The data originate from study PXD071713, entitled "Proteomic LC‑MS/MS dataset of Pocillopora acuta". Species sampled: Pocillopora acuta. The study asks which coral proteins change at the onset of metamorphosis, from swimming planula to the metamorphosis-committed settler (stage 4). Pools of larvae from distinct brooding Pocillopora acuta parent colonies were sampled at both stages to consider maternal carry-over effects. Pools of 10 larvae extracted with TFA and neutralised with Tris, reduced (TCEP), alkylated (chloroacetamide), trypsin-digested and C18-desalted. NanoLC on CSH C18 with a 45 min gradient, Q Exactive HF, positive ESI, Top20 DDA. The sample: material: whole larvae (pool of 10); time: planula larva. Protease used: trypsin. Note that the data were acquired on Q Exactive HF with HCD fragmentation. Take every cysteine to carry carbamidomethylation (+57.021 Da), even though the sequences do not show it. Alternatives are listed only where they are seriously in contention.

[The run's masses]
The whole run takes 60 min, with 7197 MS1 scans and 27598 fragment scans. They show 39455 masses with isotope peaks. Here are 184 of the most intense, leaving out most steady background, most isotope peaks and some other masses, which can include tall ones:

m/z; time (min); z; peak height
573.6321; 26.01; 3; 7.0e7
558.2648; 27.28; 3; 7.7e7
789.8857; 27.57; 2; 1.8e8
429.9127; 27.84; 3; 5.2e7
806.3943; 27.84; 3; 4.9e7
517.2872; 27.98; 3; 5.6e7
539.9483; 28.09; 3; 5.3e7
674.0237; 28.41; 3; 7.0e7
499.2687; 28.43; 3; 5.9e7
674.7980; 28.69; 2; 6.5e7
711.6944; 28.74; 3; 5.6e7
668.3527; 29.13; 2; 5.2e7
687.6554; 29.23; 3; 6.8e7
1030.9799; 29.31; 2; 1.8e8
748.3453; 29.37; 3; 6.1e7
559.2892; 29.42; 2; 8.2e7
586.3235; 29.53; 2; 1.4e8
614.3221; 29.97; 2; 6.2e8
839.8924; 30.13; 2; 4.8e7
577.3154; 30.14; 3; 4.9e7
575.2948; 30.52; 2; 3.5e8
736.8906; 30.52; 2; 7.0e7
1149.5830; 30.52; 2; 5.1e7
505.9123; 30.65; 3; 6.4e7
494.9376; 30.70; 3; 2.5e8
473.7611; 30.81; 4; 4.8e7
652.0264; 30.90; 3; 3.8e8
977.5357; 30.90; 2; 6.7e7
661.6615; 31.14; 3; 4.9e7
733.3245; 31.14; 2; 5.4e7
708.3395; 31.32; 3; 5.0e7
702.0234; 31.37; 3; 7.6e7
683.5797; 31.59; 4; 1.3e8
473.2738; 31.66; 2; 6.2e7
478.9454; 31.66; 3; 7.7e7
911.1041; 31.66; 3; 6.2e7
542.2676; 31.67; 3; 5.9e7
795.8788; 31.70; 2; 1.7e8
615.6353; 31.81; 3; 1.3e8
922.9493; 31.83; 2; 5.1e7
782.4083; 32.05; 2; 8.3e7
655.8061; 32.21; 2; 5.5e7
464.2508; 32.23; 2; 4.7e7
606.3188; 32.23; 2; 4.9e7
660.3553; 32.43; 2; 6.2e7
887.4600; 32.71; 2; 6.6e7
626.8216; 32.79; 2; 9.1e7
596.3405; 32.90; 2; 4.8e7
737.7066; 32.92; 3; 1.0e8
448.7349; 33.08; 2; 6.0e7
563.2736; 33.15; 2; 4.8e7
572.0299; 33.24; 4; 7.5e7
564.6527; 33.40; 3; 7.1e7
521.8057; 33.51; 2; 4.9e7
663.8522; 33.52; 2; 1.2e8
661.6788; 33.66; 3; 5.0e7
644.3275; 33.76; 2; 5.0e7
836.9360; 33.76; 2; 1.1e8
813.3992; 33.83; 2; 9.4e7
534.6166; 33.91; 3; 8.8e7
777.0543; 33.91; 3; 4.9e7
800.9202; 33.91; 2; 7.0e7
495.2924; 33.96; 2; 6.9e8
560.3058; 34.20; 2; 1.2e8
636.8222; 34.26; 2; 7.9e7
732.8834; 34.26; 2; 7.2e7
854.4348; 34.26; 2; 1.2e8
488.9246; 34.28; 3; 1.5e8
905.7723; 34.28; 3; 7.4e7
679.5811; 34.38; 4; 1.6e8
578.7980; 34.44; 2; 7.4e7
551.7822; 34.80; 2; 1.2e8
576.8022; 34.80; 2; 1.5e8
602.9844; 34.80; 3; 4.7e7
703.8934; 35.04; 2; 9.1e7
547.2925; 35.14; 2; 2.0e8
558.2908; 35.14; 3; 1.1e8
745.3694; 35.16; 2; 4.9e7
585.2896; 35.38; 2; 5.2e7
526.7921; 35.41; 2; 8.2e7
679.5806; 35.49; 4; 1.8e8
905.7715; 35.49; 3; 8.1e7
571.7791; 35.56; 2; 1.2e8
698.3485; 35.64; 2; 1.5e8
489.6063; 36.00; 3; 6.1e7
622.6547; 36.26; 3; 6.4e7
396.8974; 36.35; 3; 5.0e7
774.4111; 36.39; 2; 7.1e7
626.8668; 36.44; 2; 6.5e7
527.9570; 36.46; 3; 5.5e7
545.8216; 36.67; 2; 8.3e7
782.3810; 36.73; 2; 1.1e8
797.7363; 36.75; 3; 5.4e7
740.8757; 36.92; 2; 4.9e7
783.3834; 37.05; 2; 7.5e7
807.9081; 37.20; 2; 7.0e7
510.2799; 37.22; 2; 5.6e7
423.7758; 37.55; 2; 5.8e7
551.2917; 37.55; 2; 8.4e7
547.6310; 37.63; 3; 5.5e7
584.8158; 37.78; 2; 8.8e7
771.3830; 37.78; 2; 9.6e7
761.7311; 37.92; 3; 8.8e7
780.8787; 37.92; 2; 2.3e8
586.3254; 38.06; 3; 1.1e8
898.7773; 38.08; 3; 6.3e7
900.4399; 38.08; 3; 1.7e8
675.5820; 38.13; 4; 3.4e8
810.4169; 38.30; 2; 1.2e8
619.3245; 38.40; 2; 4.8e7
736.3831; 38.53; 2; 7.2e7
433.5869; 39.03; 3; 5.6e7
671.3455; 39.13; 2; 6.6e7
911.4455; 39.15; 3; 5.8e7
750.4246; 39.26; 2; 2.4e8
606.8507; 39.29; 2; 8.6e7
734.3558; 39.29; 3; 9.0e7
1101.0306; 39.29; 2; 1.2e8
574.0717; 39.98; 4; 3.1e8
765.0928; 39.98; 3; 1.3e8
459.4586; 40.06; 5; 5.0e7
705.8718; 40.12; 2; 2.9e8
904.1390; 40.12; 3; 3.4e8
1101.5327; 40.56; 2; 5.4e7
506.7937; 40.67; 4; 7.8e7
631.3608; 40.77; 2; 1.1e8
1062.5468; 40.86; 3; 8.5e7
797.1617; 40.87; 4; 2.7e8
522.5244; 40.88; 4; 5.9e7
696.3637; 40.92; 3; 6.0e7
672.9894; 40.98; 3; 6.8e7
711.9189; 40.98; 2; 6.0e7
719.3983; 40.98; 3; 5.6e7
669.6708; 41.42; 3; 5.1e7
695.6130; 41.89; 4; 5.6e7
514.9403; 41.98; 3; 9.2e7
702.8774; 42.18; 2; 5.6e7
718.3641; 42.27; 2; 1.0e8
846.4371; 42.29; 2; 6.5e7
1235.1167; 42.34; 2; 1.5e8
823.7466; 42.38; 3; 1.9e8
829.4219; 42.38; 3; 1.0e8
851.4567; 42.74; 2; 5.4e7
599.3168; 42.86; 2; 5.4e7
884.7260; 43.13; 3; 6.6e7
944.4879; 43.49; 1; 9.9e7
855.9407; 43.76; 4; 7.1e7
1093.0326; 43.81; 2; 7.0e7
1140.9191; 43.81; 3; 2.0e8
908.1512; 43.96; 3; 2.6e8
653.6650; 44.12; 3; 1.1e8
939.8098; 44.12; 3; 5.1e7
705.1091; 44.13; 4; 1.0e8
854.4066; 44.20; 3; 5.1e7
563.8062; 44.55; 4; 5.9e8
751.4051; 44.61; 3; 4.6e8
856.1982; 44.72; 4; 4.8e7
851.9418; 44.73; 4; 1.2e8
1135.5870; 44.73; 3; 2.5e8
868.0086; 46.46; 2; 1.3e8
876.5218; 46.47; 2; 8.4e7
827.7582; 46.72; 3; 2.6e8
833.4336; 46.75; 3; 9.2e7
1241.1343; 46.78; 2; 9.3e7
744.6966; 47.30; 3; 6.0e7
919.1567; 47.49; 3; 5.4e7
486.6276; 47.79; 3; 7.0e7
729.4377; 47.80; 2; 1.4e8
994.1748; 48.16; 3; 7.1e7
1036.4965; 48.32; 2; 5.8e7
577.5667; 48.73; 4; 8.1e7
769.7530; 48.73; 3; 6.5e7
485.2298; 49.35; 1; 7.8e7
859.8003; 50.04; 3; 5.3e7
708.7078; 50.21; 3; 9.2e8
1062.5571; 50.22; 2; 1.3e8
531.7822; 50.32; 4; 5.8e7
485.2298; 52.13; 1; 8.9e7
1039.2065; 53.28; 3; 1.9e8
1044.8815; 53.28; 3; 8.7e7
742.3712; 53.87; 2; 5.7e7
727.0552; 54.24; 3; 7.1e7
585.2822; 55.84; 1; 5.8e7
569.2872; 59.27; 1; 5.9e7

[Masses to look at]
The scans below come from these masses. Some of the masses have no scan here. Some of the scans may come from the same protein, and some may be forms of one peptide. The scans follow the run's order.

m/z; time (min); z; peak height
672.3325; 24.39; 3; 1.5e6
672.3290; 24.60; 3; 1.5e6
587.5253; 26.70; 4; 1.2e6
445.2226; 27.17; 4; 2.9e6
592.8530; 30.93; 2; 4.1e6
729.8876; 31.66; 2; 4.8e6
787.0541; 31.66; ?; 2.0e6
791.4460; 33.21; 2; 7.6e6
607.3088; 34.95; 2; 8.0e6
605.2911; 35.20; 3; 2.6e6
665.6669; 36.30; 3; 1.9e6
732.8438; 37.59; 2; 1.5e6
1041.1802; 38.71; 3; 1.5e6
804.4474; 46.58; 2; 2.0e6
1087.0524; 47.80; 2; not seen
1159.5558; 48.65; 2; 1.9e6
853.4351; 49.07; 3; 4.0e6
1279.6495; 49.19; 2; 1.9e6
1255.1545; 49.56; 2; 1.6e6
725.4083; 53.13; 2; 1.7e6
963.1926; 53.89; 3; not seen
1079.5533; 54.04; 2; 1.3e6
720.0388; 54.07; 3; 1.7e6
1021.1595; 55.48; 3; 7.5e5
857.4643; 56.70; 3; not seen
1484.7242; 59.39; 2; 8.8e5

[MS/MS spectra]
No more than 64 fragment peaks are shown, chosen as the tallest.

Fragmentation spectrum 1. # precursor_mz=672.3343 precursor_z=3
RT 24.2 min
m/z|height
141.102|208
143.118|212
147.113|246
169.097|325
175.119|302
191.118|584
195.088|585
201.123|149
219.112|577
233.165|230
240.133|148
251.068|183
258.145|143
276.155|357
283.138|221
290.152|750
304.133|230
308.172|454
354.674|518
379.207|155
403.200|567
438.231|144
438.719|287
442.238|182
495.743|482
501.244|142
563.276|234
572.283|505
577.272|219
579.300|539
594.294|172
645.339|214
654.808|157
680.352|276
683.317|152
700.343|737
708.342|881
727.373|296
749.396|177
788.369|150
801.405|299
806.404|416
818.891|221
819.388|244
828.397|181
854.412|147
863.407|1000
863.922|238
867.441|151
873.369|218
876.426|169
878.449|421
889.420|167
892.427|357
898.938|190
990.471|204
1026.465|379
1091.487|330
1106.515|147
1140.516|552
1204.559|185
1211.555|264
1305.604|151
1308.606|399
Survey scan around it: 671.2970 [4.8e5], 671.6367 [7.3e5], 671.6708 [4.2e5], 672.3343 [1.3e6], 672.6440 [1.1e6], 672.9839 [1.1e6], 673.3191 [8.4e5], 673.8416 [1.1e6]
Annotation:
y1 175.119
b2 195.088
b3 308.172
b4 379.207
y6-NH3 577.272
y6 594.294
y8 788.369
b17(2+) 818.891
b17(2+)+i 819.388
y17(2+) 854.412
y9 889.420
y11 1091.487
y12 1204.559
y13 1305.604
Peptide call: GHLAPAYTLSDTGHSGAGFR
Confidence in the match: fairly confident, 90%

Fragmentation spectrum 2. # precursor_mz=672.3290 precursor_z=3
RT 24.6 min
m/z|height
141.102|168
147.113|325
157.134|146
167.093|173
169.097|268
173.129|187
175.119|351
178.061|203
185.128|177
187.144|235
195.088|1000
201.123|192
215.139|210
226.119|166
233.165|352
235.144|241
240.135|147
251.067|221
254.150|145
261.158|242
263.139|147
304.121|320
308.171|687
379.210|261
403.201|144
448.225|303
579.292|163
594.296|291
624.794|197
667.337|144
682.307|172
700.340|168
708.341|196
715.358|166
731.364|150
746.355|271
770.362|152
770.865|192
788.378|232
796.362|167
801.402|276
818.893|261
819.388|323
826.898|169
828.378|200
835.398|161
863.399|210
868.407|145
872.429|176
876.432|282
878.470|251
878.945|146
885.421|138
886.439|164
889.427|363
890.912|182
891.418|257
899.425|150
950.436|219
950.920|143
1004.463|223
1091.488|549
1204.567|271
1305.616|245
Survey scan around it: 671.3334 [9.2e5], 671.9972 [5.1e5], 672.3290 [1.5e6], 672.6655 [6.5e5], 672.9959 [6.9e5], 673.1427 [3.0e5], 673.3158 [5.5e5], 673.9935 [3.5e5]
Same precursor as scan 1 and at about the same time. Recurring here: scan 1's b17(2+), y1, y6, y8, y9, y11, y12 and y13.
Annotation:
a2 167.093
y1 175.119
b2 195.088
int APA 240.135
b3 308.171
b4 379.210
y6 594.296
y7 731.364
y15(2+) 770.362
y15(2+)+i 770.865
y8 788.378
b17(2+) 818.893
b17(2+)+i 819.388
y9 889.427
y10 1004.463
y11 1091.488
y12 1204.567
y13 1305.616
Peptide call: GHLAPAYTLSDTGHSGAGFR
Confidence in the match: confident, 99%

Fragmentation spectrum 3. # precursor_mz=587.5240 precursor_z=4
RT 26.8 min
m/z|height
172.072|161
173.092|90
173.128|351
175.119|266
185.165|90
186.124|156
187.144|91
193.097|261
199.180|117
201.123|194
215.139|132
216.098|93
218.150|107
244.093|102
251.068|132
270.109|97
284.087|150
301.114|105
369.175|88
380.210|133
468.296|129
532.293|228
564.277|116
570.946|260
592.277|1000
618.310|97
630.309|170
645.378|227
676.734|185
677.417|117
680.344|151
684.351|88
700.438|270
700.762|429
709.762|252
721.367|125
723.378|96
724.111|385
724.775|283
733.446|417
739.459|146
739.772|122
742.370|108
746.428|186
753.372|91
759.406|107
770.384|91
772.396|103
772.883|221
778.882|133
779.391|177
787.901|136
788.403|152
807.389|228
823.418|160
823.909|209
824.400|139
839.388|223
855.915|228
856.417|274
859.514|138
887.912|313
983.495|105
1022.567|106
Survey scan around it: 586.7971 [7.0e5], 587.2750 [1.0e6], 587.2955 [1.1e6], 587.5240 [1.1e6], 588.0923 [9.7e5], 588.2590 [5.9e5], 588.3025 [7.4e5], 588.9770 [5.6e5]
Annotation:
b2 172.072
y1 175.119
int PGD 270.109
b3-NH3 284.087
b3 301.114
y6(2+) 380.210
y15(3+) 592.277
y10(2+) 630.309
y6 759.406
y14-CH4SO(2+) 807.389
y14(2+) 839.388
y15-CH4SO(2+) 855.915
y15-CH4SO(2+)+i 856.417
y15(2+) 887.912
Peptide call: GNEASLPGDM(ox)VTHFDADEIRR with an M+1 precursor
Confidence in the match: fairly confident, 85%
Close rivals: something else [doubtful, 15%]

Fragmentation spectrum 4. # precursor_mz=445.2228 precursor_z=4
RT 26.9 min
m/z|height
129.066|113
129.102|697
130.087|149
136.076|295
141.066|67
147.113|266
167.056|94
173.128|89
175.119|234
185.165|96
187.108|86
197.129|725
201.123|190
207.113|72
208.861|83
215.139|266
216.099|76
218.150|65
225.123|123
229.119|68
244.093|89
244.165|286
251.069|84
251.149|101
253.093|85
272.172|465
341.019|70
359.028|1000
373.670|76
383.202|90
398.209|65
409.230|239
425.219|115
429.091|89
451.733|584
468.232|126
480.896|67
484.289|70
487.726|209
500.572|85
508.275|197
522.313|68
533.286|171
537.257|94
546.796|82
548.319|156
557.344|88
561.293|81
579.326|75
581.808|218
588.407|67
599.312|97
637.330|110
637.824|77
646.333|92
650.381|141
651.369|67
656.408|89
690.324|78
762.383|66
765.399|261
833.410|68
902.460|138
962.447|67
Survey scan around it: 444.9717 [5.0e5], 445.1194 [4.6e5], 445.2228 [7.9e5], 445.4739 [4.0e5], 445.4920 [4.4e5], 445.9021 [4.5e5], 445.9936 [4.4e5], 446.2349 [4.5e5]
Annotation: none made
Peptide call: no peptide assigned

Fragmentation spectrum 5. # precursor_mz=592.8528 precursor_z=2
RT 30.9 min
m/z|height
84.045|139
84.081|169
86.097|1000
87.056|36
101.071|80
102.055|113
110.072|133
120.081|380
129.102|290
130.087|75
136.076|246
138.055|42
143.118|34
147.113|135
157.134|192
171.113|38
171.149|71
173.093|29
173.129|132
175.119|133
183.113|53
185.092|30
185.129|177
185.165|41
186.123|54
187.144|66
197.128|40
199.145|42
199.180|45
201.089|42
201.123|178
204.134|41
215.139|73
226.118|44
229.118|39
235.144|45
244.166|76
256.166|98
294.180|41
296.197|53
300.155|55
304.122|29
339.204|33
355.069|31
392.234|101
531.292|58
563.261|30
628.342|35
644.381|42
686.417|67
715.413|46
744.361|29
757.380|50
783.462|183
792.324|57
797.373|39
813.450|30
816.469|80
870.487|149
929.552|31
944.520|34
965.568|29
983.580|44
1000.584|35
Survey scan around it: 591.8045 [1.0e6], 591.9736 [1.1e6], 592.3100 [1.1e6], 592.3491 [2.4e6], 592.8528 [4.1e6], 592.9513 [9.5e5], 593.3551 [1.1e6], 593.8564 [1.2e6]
Annotation:
imm(Q-NH3) 84.045
imm(K-NH3) 84.081
imm(L/I) 86.097
imm(Q) 101.071
y1-H2O 129.102
y1-NH3 130.087
y1 147.113
a2 157.134
b2 185.129
y2-H2O 186.123
y2 204.134
b3 256.166
y5 531.292
y6 644.381
y7 715.413
y8 816.469
y9 929.552
y10 1000.584
Peptide call: ALALTALAQQGK
Confidence in the match: confident, 99%

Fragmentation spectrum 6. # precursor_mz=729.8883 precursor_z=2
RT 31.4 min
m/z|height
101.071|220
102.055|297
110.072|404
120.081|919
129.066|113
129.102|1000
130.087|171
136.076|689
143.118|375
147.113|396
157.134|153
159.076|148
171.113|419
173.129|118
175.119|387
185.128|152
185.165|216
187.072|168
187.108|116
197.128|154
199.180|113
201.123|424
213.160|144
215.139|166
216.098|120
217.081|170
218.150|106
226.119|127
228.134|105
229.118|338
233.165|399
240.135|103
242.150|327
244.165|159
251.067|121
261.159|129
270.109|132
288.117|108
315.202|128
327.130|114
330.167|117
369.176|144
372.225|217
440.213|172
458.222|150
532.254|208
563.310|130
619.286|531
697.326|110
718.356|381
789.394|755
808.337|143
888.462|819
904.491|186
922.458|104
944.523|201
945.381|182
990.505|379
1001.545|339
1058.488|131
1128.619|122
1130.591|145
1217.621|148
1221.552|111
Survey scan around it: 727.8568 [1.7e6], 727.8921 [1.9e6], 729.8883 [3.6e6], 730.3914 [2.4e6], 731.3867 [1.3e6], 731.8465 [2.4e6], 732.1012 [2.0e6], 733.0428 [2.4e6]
Annotation:
imm(E) 102.055
y1-H2O 129.102
y1-NH3 130.087
a2 143.118
y1 147.113
b2 171.113
y2-NH3 201.123
y2 218.150
int GPA 226.119
b3 242.150
int ASE-H2O 270.109
int ASE 288.117
y3 315.202
int SEI 330.167
y4 372.225
b5-H2O 440.213
b5 458.222
y5 532.254
y6 619.286
y7 718.356
y8 789.394
y9 888.462
y10 1001.545
y11 1130.591
y12 1217.621
Peptide call: GIASEIVAVSCGPAK
Confidence in the match: confident, 99%

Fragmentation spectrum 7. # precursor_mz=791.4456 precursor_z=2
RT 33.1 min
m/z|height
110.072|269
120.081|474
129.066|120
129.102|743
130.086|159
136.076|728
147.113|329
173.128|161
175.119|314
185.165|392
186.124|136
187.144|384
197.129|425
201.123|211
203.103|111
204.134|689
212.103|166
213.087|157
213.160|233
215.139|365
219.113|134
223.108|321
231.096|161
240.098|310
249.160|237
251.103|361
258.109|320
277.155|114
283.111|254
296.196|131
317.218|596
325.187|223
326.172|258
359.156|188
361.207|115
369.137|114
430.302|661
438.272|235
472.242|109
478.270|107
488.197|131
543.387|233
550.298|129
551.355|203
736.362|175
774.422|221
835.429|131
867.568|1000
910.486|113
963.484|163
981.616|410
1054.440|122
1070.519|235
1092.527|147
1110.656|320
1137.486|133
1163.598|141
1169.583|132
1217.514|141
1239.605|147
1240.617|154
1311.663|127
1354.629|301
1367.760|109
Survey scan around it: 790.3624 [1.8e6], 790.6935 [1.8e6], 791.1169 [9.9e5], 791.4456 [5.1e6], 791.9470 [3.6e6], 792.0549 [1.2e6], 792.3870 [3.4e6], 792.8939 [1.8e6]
Annotation:
y1-H2O 129.102
y1-NH3 130.086
y1 147.113
y2-H2O 186.124
a2 187.144
b2-H2O 197.129
y2 204.134
b2 215.139
y3 317.218
int PNL 325.187
b3-H2O 326.172
int TEQ 359.156
y4 430.302
int PNLI 438.272
b4 472.242
int TEQE 488.197
y5 543.387
int PNLII 551.355
y8 867.568
y9 981.616
y10 1110.656
y12 1367.760
Peptide call: ITEQENPNLIILGK
Confidence in the match: confident, 99%
Probable co-eluting peptide: TKDFEQVADFIDR/2 at m/z 792.39, with y1 175.119, y4 550.298, y6 736.362, y7 835.429, y8 963.484, y9 1092.527, y10 1239.605, y11 1354.629

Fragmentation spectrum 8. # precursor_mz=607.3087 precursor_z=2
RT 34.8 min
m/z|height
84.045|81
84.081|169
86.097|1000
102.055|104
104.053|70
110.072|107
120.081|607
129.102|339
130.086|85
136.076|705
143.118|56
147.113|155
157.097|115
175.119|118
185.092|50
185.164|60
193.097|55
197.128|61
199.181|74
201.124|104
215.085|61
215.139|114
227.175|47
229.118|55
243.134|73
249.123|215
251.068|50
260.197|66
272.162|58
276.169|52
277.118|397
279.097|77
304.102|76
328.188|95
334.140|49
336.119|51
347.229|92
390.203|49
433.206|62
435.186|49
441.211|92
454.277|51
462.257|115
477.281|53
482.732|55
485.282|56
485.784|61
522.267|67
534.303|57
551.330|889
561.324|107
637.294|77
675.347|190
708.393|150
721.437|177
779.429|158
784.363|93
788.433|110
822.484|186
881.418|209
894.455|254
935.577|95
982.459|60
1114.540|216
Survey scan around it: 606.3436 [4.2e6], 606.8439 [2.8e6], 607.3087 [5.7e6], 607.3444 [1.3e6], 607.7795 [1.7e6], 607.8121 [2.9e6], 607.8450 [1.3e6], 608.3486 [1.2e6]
Annotation:
imm(K-NH3) 84.081
imm(L/I) 86.097
imm(F) 120.081
a2 129.102
y1-NH3 130.086
imm(Y) 136.076
y1 147.113
b2 157.097
int SL 201.124
y2 260.197
y5-H2O(2+) 272.162
int YD 279.097
int DAF 334.140
int GYD 336.119
y3 347.229
int DAFV 433.206
b4 435.186
y4 462.257
y5 561.324
y6 708.393
y7 779.429
y8 894.455
y10 1114.540
Peptide call: VGYDAFVDSLK
Confidence in the match: confident, 99%

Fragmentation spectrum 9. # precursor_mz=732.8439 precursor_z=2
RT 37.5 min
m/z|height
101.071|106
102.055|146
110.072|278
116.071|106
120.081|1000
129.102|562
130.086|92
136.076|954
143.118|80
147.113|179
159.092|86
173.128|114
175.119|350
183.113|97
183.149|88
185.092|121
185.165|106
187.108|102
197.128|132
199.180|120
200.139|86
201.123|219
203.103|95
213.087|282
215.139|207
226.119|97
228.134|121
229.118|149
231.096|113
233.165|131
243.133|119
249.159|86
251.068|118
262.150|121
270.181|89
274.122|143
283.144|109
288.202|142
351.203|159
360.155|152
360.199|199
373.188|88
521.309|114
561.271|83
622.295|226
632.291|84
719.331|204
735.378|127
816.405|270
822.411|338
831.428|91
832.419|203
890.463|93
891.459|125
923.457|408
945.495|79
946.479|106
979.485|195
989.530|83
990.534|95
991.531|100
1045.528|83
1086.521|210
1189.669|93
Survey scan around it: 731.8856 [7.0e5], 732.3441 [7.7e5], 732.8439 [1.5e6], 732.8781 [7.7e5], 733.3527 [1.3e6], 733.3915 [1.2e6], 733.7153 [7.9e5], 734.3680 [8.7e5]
Annotation:
imm(Q) 101.071
a1 102.055
imm(F) 120.081
imm(Y) 136.076
int SL-CO 173.128
y1 175.119
int SL-H2O 183.113
int SL 201.123
a2 203.103
b2-H2O 213.087
b2 231.096
b3-H2O 360.155
y3 360.199
y5 622.295
y6 735.378
y7 822.411
y8 923.457
y9 1086.521
Peptide call: ETFYTSLFDQGR with an M+1 precursor
Confidence in the match: confident, 99%

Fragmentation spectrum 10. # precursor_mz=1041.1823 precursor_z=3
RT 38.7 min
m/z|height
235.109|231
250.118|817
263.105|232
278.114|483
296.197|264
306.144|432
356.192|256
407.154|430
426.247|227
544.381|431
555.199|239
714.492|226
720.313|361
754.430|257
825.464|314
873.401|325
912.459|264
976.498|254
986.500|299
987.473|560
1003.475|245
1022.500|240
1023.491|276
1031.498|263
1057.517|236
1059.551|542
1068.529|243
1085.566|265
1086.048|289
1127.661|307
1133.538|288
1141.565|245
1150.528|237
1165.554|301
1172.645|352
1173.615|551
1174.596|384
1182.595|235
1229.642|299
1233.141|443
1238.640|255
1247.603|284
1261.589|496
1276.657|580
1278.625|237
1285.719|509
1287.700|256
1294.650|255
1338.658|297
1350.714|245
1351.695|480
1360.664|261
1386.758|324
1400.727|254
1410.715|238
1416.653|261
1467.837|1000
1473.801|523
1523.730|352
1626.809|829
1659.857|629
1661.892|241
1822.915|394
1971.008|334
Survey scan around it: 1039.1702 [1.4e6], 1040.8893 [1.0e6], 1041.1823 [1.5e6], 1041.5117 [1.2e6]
Annotation:
b8 873.401
y18-NH3(2+) 986.500
y9 1022.500
y19-H2O(2+) 1059.551
y19(2+) 1068.529
b10 1133.538
b15 1659.857
y18-H2O 1971.008
Peptide call: TEEKNSPSIFSPTLKQNTPTLGN(deam)NFAER
Confidence in the match: doubtful, 10%
Close rivals: TEEKNSPSIFSPTLKQNTPTLGNN(deam)FAER [doubtful, 5%]; TEEKNSPSIFSPTLKQ(deam)NTPTLGNNFAER [doubtful, 5%]; TEEKNSPSIFSPTLKQN(deam)TPTLGNNFAER [doubtful, 5%]; something else [leaning, 75%]
The site of the modification is ambiguous.

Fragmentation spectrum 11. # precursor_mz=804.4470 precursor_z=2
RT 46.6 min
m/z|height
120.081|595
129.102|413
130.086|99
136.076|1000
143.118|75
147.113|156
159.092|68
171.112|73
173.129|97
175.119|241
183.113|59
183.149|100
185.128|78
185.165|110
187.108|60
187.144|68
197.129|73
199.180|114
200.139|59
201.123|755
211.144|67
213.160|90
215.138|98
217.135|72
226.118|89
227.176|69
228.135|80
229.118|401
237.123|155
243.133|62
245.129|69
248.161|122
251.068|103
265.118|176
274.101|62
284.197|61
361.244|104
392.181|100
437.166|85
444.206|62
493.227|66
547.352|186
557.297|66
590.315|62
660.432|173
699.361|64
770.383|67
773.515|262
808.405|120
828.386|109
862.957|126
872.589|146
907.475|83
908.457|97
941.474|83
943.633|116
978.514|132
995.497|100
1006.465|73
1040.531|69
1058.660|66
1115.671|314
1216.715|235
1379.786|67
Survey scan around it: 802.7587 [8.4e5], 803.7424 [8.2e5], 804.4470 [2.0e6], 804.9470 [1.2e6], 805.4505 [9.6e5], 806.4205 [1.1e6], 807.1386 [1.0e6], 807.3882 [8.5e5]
Annotation:
y1-H2O 129.102
y1-NH3 130.086
imm(Y) 136.076
int AV-CO 143.118
y1 147.113
int AV 171.112
int VI-CO 185.165
int SV 187.108
int IT-CO 187.144
int IT-H2O 197.129
int II-CO 199.180
a2 201.123
int VI 213.160
int IT 215.138
int II 227.176
b2 229.118
int YT-CO 237.123
y2 248.161
int YT 265.118
int AVI 284.197
y3 361.244
b3 392.181
int YTGD 437.166
b4 493.227
y5 547.352
y6 660.432
y7 773.515
y8 872.589
y9 943.633
y10 1058.660
y11 1115.671
y12 1216.715
y13 1379.786
Peptide call: DIYTGDAVIISVITK
Confidence in the match: confident, 99%

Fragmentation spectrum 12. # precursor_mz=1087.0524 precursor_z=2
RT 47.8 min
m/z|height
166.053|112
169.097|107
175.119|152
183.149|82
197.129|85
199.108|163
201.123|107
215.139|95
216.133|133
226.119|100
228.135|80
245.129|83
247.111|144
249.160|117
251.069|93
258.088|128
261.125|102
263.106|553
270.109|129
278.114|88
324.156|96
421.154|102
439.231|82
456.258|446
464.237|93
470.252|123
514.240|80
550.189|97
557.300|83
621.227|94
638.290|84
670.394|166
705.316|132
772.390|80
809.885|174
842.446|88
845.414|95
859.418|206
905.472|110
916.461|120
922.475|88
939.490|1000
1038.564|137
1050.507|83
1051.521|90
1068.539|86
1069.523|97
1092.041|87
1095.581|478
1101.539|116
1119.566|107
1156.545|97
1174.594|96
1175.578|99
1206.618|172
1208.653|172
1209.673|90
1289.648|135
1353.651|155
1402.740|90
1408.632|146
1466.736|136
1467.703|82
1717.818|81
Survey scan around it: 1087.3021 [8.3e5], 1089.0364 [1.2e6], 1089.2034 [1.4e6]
Annotation:
a2 249.160
y4 464.237
y11 1206.618
y12-CH4SO 1289.648
y12 1353.651
y13-CH4SO 1402.740
y13 1466.736
Peptide call: LYTSQ(deam)LLM(ox)STLQEALTTDK
Confidence in the match: tentative, 40%
Close rivals: LYTSQLLM(ox)STLQEALTTDK with an M+1 precursor [doubtful, 30%]; something else [doubtful, 30%]
Either deamidation, or the instrument picked a heavier isotope.

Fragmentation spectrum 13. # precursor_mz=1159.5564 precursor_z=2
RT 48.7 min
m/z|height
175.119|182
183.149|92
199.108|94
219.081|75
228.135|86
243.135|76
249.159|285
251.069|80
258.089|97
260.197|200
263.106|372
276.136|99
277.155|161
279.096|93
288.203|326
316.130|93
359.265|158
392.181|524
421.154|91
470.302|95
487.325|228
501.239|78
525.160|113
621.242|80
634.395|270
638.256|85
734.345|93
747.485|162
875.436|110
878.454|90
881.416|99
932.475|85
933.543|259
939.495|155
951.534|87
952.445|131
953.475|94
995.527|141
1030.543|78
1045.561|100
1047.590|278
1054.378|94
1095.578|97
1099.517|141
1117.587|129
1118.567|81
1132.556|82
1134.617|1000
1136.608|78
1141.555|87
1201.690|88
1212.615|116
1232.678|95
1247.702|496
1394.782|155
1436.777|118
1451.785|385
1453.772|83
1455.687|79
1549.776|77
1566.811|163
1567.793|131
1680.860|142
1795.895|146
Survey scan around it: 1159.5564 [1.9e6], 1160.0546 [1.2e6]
Annotation:
int QV 228.135
int EL 243.135
a2 249.159
y2 260.197
int FQ 276.136
b2 277.155
int YD 279.096
y3 359.265
b3 392.181
y4-NH3 470.302
y4 487.325
y5 634.395
b5 638.256
y6 747.485
y8 933.543
y9-NH3 1030.543
y9 1047.590
b9-NH3 1054.378
y10-NH3 1117.587
y10 1134.617
y11 1247.702
y12 1394.782
y13 1451.785
y14-NH3 1549.776
y14 1566.811
y15 1680.860
y16 1795.895
Peptide call: IYDMDNDGFISNGELFQVLK
Confidence in the match: confident, 99%
Probable co-eluting peptide: LVGEGEFMDQLFAFGNEGTTR/2 at m/z 1159.54, with y1 175.119, y7 734.345, y8 881.416, y9 952.445, y10 1099.517, y13 1455.687

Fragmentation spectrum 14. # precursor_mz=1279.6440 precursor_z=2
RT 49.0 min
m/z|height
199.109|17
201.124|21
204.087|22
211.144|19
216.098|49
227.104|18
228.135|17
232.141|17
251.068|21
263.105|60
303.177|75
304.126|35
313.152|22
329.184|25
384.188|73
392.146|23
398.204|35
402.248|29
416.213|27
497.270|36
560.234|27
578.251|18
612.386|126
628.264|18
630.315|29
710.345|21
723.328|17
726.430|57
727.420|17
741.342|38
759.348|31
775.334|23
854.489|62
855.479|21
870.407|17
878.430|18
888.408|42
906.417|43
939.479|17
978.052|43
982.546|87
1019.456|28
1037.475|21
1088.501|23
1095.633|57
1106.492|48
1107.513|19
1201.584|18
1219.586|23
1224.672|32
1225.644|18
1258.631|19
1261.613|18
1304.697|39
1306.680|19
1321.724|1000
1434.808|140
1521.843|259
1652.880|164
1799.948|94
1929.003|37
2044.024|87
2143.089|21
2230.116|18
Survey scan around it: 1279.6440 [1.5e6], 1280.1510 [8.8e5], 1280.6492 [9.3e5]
Annotation:
int PE-CO 199.109
int LS 201.124
int LP 211.144
b3 216.098
int PE 227.104
int VQ 228.135
y2 303.177
b4 329.184
int DEF 392.146
b5-H2O 398.204
y3 402.248
b5 416.213
b6-H2O 497.270
y5 612.386
b7 630.315
int PELQQN 710.345
y6 726.430
b8-H2O 741.342
b8 759.348
y7 854.489
a9 878.430
b9-H2O 888.408
b9 906.417
y8 982.546
b10-H2O 1019.456
b10 1037.475
y9 1095.633
b11-H2O 1106.492
b12-H2O 1219.586
y10 1224.672
y11-NH3 1304.697
y11 1321.724
y12 1434.808
y13 1521.843
y14 1652.880
y15 1799.948
y16 1929.003
y17 2044.024
y18 2143.089
y19 2230.116
Peptide call: SGALSVDEFMSLPELQQNPLVQR
Confidence in the match: confident, 99%

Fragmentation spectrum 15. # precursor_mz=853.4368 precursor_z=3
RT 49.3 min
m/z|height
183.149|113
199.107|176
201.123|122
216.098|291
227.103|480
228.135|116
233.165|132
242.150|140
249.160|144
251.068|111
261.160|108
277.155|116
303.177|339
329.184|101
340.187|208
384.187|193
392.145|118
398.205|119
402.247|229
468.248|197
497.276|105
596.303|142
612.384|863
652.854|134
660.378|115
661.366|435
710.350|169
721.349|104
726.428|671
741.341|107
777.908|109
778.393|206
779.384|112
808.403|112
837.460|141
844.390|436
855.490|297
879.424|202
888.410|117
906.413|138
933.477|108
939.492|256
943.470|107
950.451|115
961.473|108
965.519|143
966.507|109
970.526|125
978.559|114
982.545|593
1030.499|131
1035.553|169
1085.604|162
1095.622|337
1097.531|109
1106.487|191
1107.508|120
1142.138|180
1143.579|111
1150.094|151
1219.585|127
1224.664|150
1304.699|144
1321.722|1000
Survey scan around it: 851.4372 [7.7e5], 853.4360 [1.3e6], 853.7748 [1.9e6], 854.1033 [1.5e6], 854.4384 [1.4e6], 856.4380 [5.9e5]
Same neutral mass as scan 14, in a different charge state and at about the same time. Shared peaks include scan 14's y2, y3, y5, y6, y8, y9, y10 and y11.
Annotation:
int PE-CO 199.107
int LS 201.123
b3 216.098
int PE 227.103
int VQ 228.135
int LQ 242.150
y2 303.177
b4 329.184
int LPE 340.187
int DEF 392.145
b5-H2O 398.205
y3 402.247
int PELQ 468.248
b6-H2O 497.276
int PELQQ 596.303
y5 612.384
y11-NH3(2+) 652.854
y11(2+) 661.366
int PELQQN 710.350
y6 726.428
b8-H2O 741.341
y7-NH3 837.460
b9-H2O 888.410
b9 906.413
y8-NH3 965.519
y8 982.545
y9 1095.622
b11-H2O 1106.487
b12-H2O 1219.585
y10 1224.664
y11-NH3 1304.699
y11 1321.722
Peptide call: SGALSVDEFMSLPELQQNPLVQR
Confidence in the match: confident, 99%

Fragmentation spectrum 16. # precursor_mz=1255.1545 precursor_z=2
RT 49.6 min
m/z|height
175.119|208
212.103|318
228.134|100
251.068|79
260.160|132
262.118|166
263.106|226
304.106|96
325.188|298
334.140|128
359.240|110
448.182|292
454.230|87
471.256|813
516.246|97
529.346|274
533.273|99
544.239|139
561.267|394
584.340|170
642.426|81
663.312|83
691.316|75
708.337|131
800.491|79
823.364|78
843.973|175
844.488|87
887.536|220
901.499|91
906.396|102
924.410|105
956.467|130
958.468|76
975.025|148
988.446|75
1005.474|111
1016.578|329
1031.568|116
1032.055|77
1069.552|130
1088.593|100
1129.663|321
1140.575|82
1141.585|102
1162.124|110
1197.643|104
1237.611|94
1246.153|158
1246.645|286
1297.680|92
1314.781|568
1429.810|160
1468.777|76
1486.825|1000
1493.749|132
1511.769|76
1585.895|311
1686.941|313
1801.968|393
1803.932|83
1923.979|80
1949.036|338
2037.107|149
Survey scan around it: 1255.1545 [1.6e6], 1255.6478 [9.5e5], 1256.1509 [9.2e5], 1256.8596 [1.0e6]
Annotation:
y1 175.119
int NL 228.134
int FN 262.118
b3 334.140
y3 359.240
b4 448.182
y5 529.346
a5 533.273
b5-NH3 544.239
b5 561.267
y6 642.426
b6-NH3 691.316
b6 708.337
y8 800.491
b7 823.364
y17(2+) 843.973
y9 887.536
y18(2+) 901.499
b8-H2O 906.396
b8 924.410
y19(2+) 975.025
b9-H2O 1005.474
y10 1016.578
y20(2+) 1031.568
y21(2+) 1088.593
y11 1129.663
y22(2+) 1162.124
y23(2+) 1197.643
p-H2O(2+) 1246.153
p-NH3(2+) 1246.645
y13 1314.781
y14 1429.810
y15 1486.825
b14 1493.749
y16 1585.895
y17 1686.941
y18 1801.968
y19 1949.036
Peptide call: DAFNLFDTVGDGKIESSAIGLALR
Confidence in the match: confident, 99%

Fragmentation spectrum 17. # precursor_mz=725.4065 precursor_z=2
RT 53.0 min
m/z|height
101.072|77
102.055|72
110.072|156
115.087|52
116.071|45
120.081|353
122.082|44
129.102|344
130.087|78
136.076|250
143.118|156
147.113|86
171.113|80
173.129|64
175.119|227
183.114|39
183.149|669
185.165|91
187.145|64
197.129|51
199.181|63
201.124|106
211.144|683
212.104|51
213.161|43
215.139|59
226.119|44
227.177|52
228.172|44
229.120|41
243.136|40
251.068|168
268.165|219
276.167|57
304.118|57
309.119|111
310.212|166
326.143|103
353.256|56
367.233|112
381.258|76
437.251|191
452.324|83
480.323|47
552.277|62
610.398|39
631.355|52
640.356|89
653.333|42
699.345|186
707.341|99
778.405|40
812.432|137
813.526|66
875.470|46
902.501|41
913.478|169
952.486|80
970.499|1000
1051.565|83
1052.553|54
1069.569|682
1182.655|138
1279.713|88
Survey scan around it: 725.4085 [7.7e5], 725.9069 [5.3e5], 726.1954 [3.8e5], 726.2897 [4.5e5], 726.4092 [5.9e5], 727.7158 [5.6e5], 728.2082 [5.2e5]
Annotation:
imm(F) 120.081
imm(Y) 136.076
a2 143.118
b2 171.113
y1 175.119
int LP-CO 183.149
int LV-CO 185.165
int TL-CO 187.145
int TL-H2O 197.129
int LP 211.144
int LV 213.161
int TL 215.139
b3 268.165
int PLV 310.212
int PLVG 367.233
y3 437.251
a5 452.324
b5 480.323
y4 552.277
y11-H2O(2+) 631.355
y11(2+) 640.356
y5 699.345
y6 812.432
y7 913.478
y8-H2O 952.486
y8 970.499
y9-H2O 1051.565
y9 1069.569
y10 1182.655
y11 1279.713
Peptide call: GLPLVGTLFDYVR
Confidence in the match: confident, 99%

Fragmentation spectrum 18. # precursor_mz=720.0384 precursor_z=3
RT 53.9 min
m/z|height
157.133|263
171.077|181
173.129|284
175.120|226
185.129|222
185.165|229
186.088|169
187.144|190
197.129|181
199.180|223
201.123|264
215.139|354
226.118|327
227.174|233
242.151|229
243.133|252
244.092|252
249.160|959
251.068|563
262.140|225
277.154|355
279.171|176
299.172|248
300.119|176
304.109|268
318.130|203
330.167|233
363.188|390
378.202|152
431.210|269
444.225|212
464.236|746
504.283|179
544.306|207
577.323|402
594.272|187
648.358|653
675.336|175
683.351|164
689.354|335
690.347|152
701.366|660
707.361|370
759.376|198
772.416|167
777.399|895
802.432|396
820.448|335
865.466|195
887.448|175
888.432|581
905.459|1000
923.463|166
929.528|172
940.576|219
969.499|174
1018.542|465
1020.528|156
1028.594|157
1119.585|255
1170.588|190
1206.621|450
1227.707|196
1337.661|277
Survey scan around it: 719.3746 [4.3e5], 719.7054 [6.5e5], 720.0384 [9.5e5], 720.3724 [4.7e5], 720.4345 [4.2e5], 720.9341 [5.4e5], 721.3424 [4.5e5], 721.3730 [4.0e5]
Annotation:
int AL-CO 157.133
int AL 185.129
int TL-CO 187.144
int TL-H2O 197.129
int LL-CO 199.180
int TL 215.139
int LL 227.174
int LQ 242.151
int Q(deam)L 243.133
a2 249.160
y2 262.140
b2 277.154
int TSQ(deam)-H2O 300.119
int TSQ(deam) 318.130
int SQ(deam)L 330.167
y3 363.188
b3 378.202
int TSQ(deam)L 431.210
y8-H2O(2+) 444.225
y4 464.236
y5 577.323
b5 594.272
y6 648.358
b6-H2O 689.354
b6 707.361
y7 777.399
b7-H2O 802.432
b7 820.448
y8-H2O 887.448
y8-NH3 888.432
y8 905.459
y9 1018.542
y10 1119.585
y11 1206.621
y12 1337.661
Peptide call: LYTSQ(deam)LLMSTLQEALTTDK with an M+1 precursor
Confidence in the match: fairly confident, 90%

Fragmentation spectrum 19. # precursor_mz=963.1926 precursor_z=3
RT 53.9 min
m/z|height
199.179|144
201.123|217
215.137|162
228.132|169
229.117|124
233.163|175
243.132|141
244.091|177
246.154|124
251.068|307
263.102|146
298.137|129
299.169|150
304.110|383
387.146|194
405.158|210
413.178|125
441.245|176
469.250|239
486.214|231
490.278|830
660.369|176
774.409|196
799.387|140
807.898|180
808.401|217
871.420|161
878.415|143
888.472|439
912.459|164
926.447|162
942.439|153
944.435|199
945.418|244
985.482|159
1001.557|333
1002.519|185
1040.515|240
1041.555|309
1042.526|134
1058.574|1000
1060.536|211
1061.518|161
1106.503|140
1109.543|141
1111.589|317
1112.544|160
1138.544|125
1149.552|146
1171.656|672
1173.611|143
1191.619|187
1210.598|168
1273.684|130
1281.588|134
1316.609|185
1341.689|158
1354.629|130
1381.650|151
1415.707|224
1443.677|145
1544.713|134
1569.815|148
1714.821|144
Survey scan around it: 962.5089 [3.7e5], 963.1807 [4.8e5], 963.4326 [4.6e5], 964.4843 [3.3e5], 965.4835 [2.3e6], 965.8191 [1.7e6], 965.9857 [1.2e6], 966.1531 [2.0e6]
Annotation:
y2 246.154
int VQA 299.169
b3 304.110
b4-H2O 387.146
b4 405.158
b5-H2O 486.214
y4 490.278
y6 660.369
y7 774.409
b15-NH3(2+) 799.387
b15(2+) 807.898
b15(2+)+i 808.401
y8-NH3 871.420
b8 878.415
y8 888.472
y9 1001.557
y10-NH3 1041.555
y10 1058.574
y11 1171.656
b13 1415.707
Peptide call: STDTVFINTTHVVQAVIGLNNGLPFAR with an M+3 precursor
Confidence in the match: fairly confident, 90%

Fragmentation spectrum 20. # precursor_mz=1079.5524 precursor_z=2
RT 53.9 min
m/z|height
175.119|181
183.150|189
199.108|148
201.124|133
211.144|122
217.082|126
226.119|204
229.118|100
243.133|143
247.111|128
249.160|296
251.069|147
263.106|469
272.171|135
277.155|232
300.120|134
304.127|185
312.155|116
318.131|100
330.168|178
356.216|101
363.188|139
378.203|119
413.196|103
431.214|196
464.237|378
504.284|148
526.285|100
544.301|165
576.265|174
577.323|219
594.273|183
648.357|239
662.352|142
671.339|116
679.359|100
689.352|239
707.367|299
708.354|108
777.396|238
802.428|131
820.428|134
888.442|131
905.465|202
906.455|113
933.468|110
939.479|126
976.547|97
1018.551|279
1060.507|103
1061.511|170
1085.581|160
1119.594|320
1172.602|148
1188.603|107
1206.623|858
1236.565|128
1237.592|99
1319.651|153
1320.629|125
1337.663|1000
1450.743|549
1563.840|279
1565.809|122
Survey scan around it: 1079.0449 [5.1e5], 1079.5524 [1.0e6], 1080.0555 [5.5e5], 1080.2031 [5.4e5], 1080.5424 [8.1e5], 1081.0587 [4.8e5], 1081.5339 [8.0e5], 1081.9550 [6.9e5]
Annotation:
int SQ(deam) 217.082
int Q(deam)L 243.133
a2 249.160
b2 277.155
int TSQ(deam)-H2O 300.120
int SQ(deam)L-H2O 312.155
int TSQ(deam) 318.131
int SQ(deam)L 330.168
int Q(deam)LL 356.216
y3 363.188
b3 378.203
int TSQ(deam)L 431.214
y4 464.237
b5-H2O 576.265
y5 577.323
b5 594.273
y6 648.357
b6-H2O 689.352
b6 707.367
y7 777.396
b7-H2O 802.428
y8-NH3 888.442
y8 905.465
b8-H2O 933.468
y9 1018.551
y10 1119.594
y11-H2O 1188.603
y11 1206.623
y12-H2O 1319.651
y12-NH3 1320.629
y12 1337.663
y13 1450.743
y14 1563.840
Peptide call: LYTSQ(deam)LLMSTLQEALTTDK with an M+1 precursor
Confidence in the match: fairly confident, 90%

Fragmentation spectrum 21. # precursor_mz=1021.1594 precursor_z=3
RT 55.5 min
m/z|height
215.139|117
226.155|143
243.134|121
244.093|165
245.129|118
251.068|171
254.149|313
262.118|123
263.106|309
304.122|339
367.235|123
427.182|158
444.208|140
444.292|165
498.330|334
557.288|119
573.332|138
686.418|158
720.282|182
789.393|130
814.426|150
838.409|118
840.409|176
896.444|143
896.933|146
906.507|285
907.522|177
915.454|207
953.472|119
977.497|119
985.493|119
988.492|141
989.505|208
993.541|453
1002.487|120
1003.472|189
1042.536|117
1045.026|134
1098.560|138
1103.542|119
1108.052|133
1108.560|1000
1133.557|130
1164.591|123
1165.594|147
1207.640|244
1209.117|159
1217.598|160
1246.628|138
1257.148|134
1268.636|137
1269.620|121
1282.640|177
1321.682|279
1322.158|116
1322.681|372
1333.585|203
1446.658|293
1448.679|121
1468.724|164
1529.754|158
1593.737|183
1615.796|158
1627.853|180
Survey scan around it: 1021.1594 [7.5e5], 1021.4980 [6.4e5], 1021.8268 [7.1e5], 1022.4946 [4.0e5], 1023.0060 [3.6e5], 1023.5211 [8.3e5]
Annotation:
b4-H2O 427.182
y4 444.292
y5 573.332
y6 686.418
b6 720.282
y8 906.507
y17-NH3(2+) 989.505
y9 993.541
b9-CH4SO 1003.472
y10 1108.560
y11 1207.640
y12 1321.682
y12+i 1322.681
b11 1333.585
b12 1446.658
y13 1468.724
b13 1593.737
y14 1615.796
Peptide call: (ac)-AETTQM(ox)LSFHELFFNVDSGYLEGLVR
Confidence in the match: fairly confident, 90%

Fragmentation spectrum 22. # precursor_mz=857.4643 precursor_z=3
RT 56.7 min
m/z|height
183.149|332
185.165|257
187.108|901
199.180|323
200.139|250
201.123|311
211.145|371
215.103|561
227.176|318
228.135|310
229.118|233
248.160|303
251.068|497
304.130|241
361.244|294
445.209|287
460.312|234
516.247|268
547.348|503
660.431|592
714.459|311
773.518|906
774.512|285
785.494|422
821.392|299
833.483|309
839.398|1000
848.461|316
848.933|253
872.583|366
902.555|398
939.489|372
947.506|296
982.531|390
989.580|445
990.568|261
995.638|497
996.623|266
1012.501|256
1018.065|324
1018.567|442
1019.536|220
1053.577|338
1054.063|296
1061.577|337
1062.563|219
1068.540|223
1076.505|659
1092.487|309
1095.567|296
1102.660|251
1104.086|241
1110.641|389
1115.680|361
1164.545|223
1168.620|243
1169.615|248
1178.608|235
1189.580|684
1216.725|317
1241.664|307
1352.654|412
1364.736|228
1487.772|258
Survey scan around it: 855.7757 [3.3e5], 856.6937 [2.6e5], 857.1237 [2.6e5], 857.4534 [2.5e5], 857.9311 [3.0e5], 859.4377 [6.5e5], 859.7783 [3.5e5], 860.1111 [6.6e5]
Annotation:
a2 187.108
int II-CO 199.180
int IS 201.123
b2 215.103
int II 227.176
int DI 229.118
y2 248.160
y3 361.244
b4-H2O 445.209
y4 460.312
b5-H2O 516.247
y5 547.348
y6 660.431
y7 773.518
y8 872.583
y18(2+) 982.531
y19(2+) 1018.065
y19(2+)+i 1018.567
y20(2+) 1053.577
b10 1076.505
b21-H2O(2+) 1095.567
y21(2+) 1104.086
y11 1115.680
y22-H2O(2+) 1168.620
b11 1189.580
y12 1216.725
b12 1352.654
Peptide call: DVFTAAAERDIYTGDAVIISVITK with an M+2 precursor
Confidence in the match: confident, 99%

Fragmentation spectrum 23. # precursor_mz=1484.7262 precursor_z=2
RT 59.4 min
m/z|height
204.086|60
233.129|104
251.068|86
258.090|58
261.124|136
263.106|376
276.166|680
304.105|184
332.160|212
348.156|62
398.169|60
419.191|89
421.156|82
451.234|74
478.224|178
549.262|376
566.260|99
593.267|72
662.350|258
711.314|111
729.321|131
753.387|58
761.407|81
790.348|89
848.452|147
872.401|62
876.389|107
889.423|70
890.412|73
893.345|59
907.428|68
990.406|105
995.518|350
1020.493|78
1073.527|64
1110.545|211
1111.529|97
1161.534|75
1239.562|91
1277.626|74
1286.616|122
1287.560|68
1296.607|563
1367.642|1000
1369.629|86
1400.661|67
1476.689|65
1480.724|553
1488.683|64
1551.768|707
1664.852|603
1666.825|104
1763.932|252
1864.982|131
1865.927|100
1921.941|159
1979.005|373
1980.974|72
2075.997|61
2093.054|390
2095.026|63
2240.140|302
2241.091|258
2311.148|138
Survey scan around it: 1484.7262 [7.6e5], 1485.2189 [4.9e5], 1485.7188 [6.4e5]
Annotation:
int PY-CO 233.129
int PY 261.124
y2 276.166
int FSP 332.160
int SPY 348.156
b3 398.169
int SPYA 419.191
y4 478.224
y5 549.262
int PYAFN 593.267
y6 662.350
b6-H2O 711.314
b6 729.321
y7 761.407
y8 848.452
b7 876.389
y9 995.518
y10 1110.545
y11 1239.562
y25-NH3(2+) 1277.626
b12-NH3 1287.560
y12 1296.607
y13 1367.642
b13-NH3 1400.661
y14 1480.724
y15 1551.768
y16 1664.852
y17 1763.932
y18 1864.982
y20 1979.005
y21-NH3 2075.997
y21 2093.054
y22 2240.140
y23 2311.148
Peptide call: YFSPYAFNGGTVLAIAGEDFSVIASDTR
Confidence in the match: confident, 99%

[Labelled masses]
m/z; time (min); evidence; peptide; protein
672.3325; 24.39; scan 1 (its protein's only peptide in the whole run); GHLAPAYTLSDTGHSGAGFR; DNA/RNA non-specific endonuclease domain-containing protein (A0A3M6T5Q3) (rests on one peptide)
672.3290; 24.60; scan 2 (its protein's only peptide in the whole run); GHLAPAYTLSDTGHSGAGFR; DNA/RNA non-specific endonuclease domain-containing protein (A0A3M6T5Q3) (rests on one peptide)
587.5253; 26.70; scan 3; GNEASLPGDM(ox)VTHFDADEIRR with an M+1 precursor; EF-hand domain-containing protein (A0AAU9WWT0)
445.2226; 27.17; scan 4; unknown; -
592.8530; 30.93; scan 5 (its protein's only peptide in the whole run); ALALTALAQQGK; PX domain-containing protein (A0A3M6TT45) (rests on one peptide)
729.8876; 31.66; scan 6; GIASEIVAVSCGPAK; Electron transfer flavoprotein subunit beta (A0A3M6TPX7)
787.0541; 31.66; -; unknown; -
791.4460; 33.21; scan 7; ITEQENPNLIILGK; Electron transfer flavoprotein subunit beta (A0A3M6TPX7)
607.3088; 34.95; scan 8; VGYDAFVDSLK; EF-hand domain-containing protein (A0A3M6TU64)
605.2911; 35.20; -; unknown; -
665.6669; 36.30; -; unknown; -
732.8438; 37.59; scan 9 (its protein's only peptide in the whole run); ETFYTSLFDQGR with an M+1 precursor; DNA/RNA non-specific endonuclease domain-containing protein (A0A3M6T5Q3) (rests on one peptide)
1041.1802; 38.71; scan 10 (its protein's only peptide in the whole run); TEEKNSPSIFSPTLKQNTPTLGN(deam)NFAER (only a guess); non-specific protein-tyrosine kinase (A0A3M6T7J6), if the peptide is right (rests on one peptide)
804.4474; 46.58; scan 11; DIYTGDAVIISVITK; Proteasome subunit beta (A0A3M6TJ64)
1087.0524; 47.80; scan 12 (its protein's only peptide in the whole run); LYTSQ(deam)LLM(ox)STLQEALTTDK (only a guess); DNA/RNA non-specific endonuclease domain-containing protein (A0A3M6T5Q3), if the peptide is right (rests on one peptide)
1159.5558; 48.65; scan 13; IYDMDNDGFISNGELFQVLK; EF-hand domain-containing protein (A0AAU9WWT0)
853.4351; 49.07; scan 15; SGALSVDEFMSLPELQQNPLVQR; EF-hand domain-containing protein (A0AAU9WWT0)
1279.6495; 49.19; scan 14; SGALSVDEFMSLPELQQNPLVQR; EF-hand domain-containing protein (A0AAU9WWT0)
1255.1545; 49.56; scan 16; DAFNLFDTVGDGKIESSAIGLALR; EF-hand domain-containing protein (A0A3M6TU64)
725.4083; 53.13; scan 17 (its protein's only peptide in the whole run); GLPLVGTLFDYVR; Cholesterol side-chain cleavage enzyme, mitochondrial (A0A3M6U8G2) (rests on one peptide)
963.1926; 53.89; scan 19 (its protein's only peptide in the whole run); STDTVFINTTHVVQAVIGLNNGLPFAR with an M+3 precursor; non-specific protein-tyrosine kinase (A0A3M6T7J6) (rests on one peptide)
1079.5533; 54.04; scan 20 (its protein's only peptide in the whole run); LYTSQ(deam)LLMSTLQEALTTDK with an M+1 precursor; DNA/RNA non-specific endonuclease domain-containing protein (A0A3M6T5Q3) (rests on one peptide)
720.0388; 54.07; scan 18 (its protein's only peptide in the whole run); LYTSQ(deam)LLMSTLQEALTTDK with an M+1 precursor; DNA/RNA non-specific endonuclease domain-containing protein (A0A3M6T5Q3) (rests on one peptide)
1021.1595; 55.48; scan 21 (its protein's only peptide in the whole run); (ac)-AETTQM(ox)LSFHELFFNVDSGYLEGLVR; V-type proton ATPase subunit (A0A3M6USE8) (rests on one peptide)
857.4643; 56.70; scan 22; DVFTAAAERDIYTGDAVIISVITK with an M+2 precursor; Proteasome subunit beta (A0A3M6TJ64)
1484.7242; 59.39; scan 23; YFSPYAFNGGTVLAIAGEDFSVIASDTR; Proteasome subunit beta (A0A3M6TJ64)

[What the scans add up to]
- Scans 1, 2, 9, 18 and 20: 3 peptides of DNA/RNA non-specific endonuclease domain-containing protein (pdam_00023131, A0A3M6T5Q3, Pocillopora damicornis). These scans cover residues 895-906, 1222-1241 and 1358-1376 of its 1732 residues. Scan 12 may belong here too.
- Scans 3, 13, 14 and 15: 3 peptides of EF-hand domain-containing protein (PMEA_00013265, A0AAU9WWT0, Pocillopora meandrina). These scans cover residues 2-22, 35-57 and 98-117 of its 170 residues.
- Scans 6 and 7: 2 peptides of Electron transfer flavoprotein subunit beta (pdam_00023648, A0A3M6TPX7, Pocillopora damicornis). These scans cover residues 56-70 and 111-124 of its 255 residues.
- Scans 8 and 16: 2 peptides of EF-hand domain-containing protein (pdam_00009175, A0A3M6TU64, Pocillopora damicornis). These scans cover residues 15-38 and 83-93 of its 150 residues.
- Scans 11, 22 and 23: 3 peptides of Proteasome subunit beta (pdam_00012775, A0A3M6TJ64, Pocillopora damicornis). These scans cover residues 10-37 and 186-209 of its 222 residues.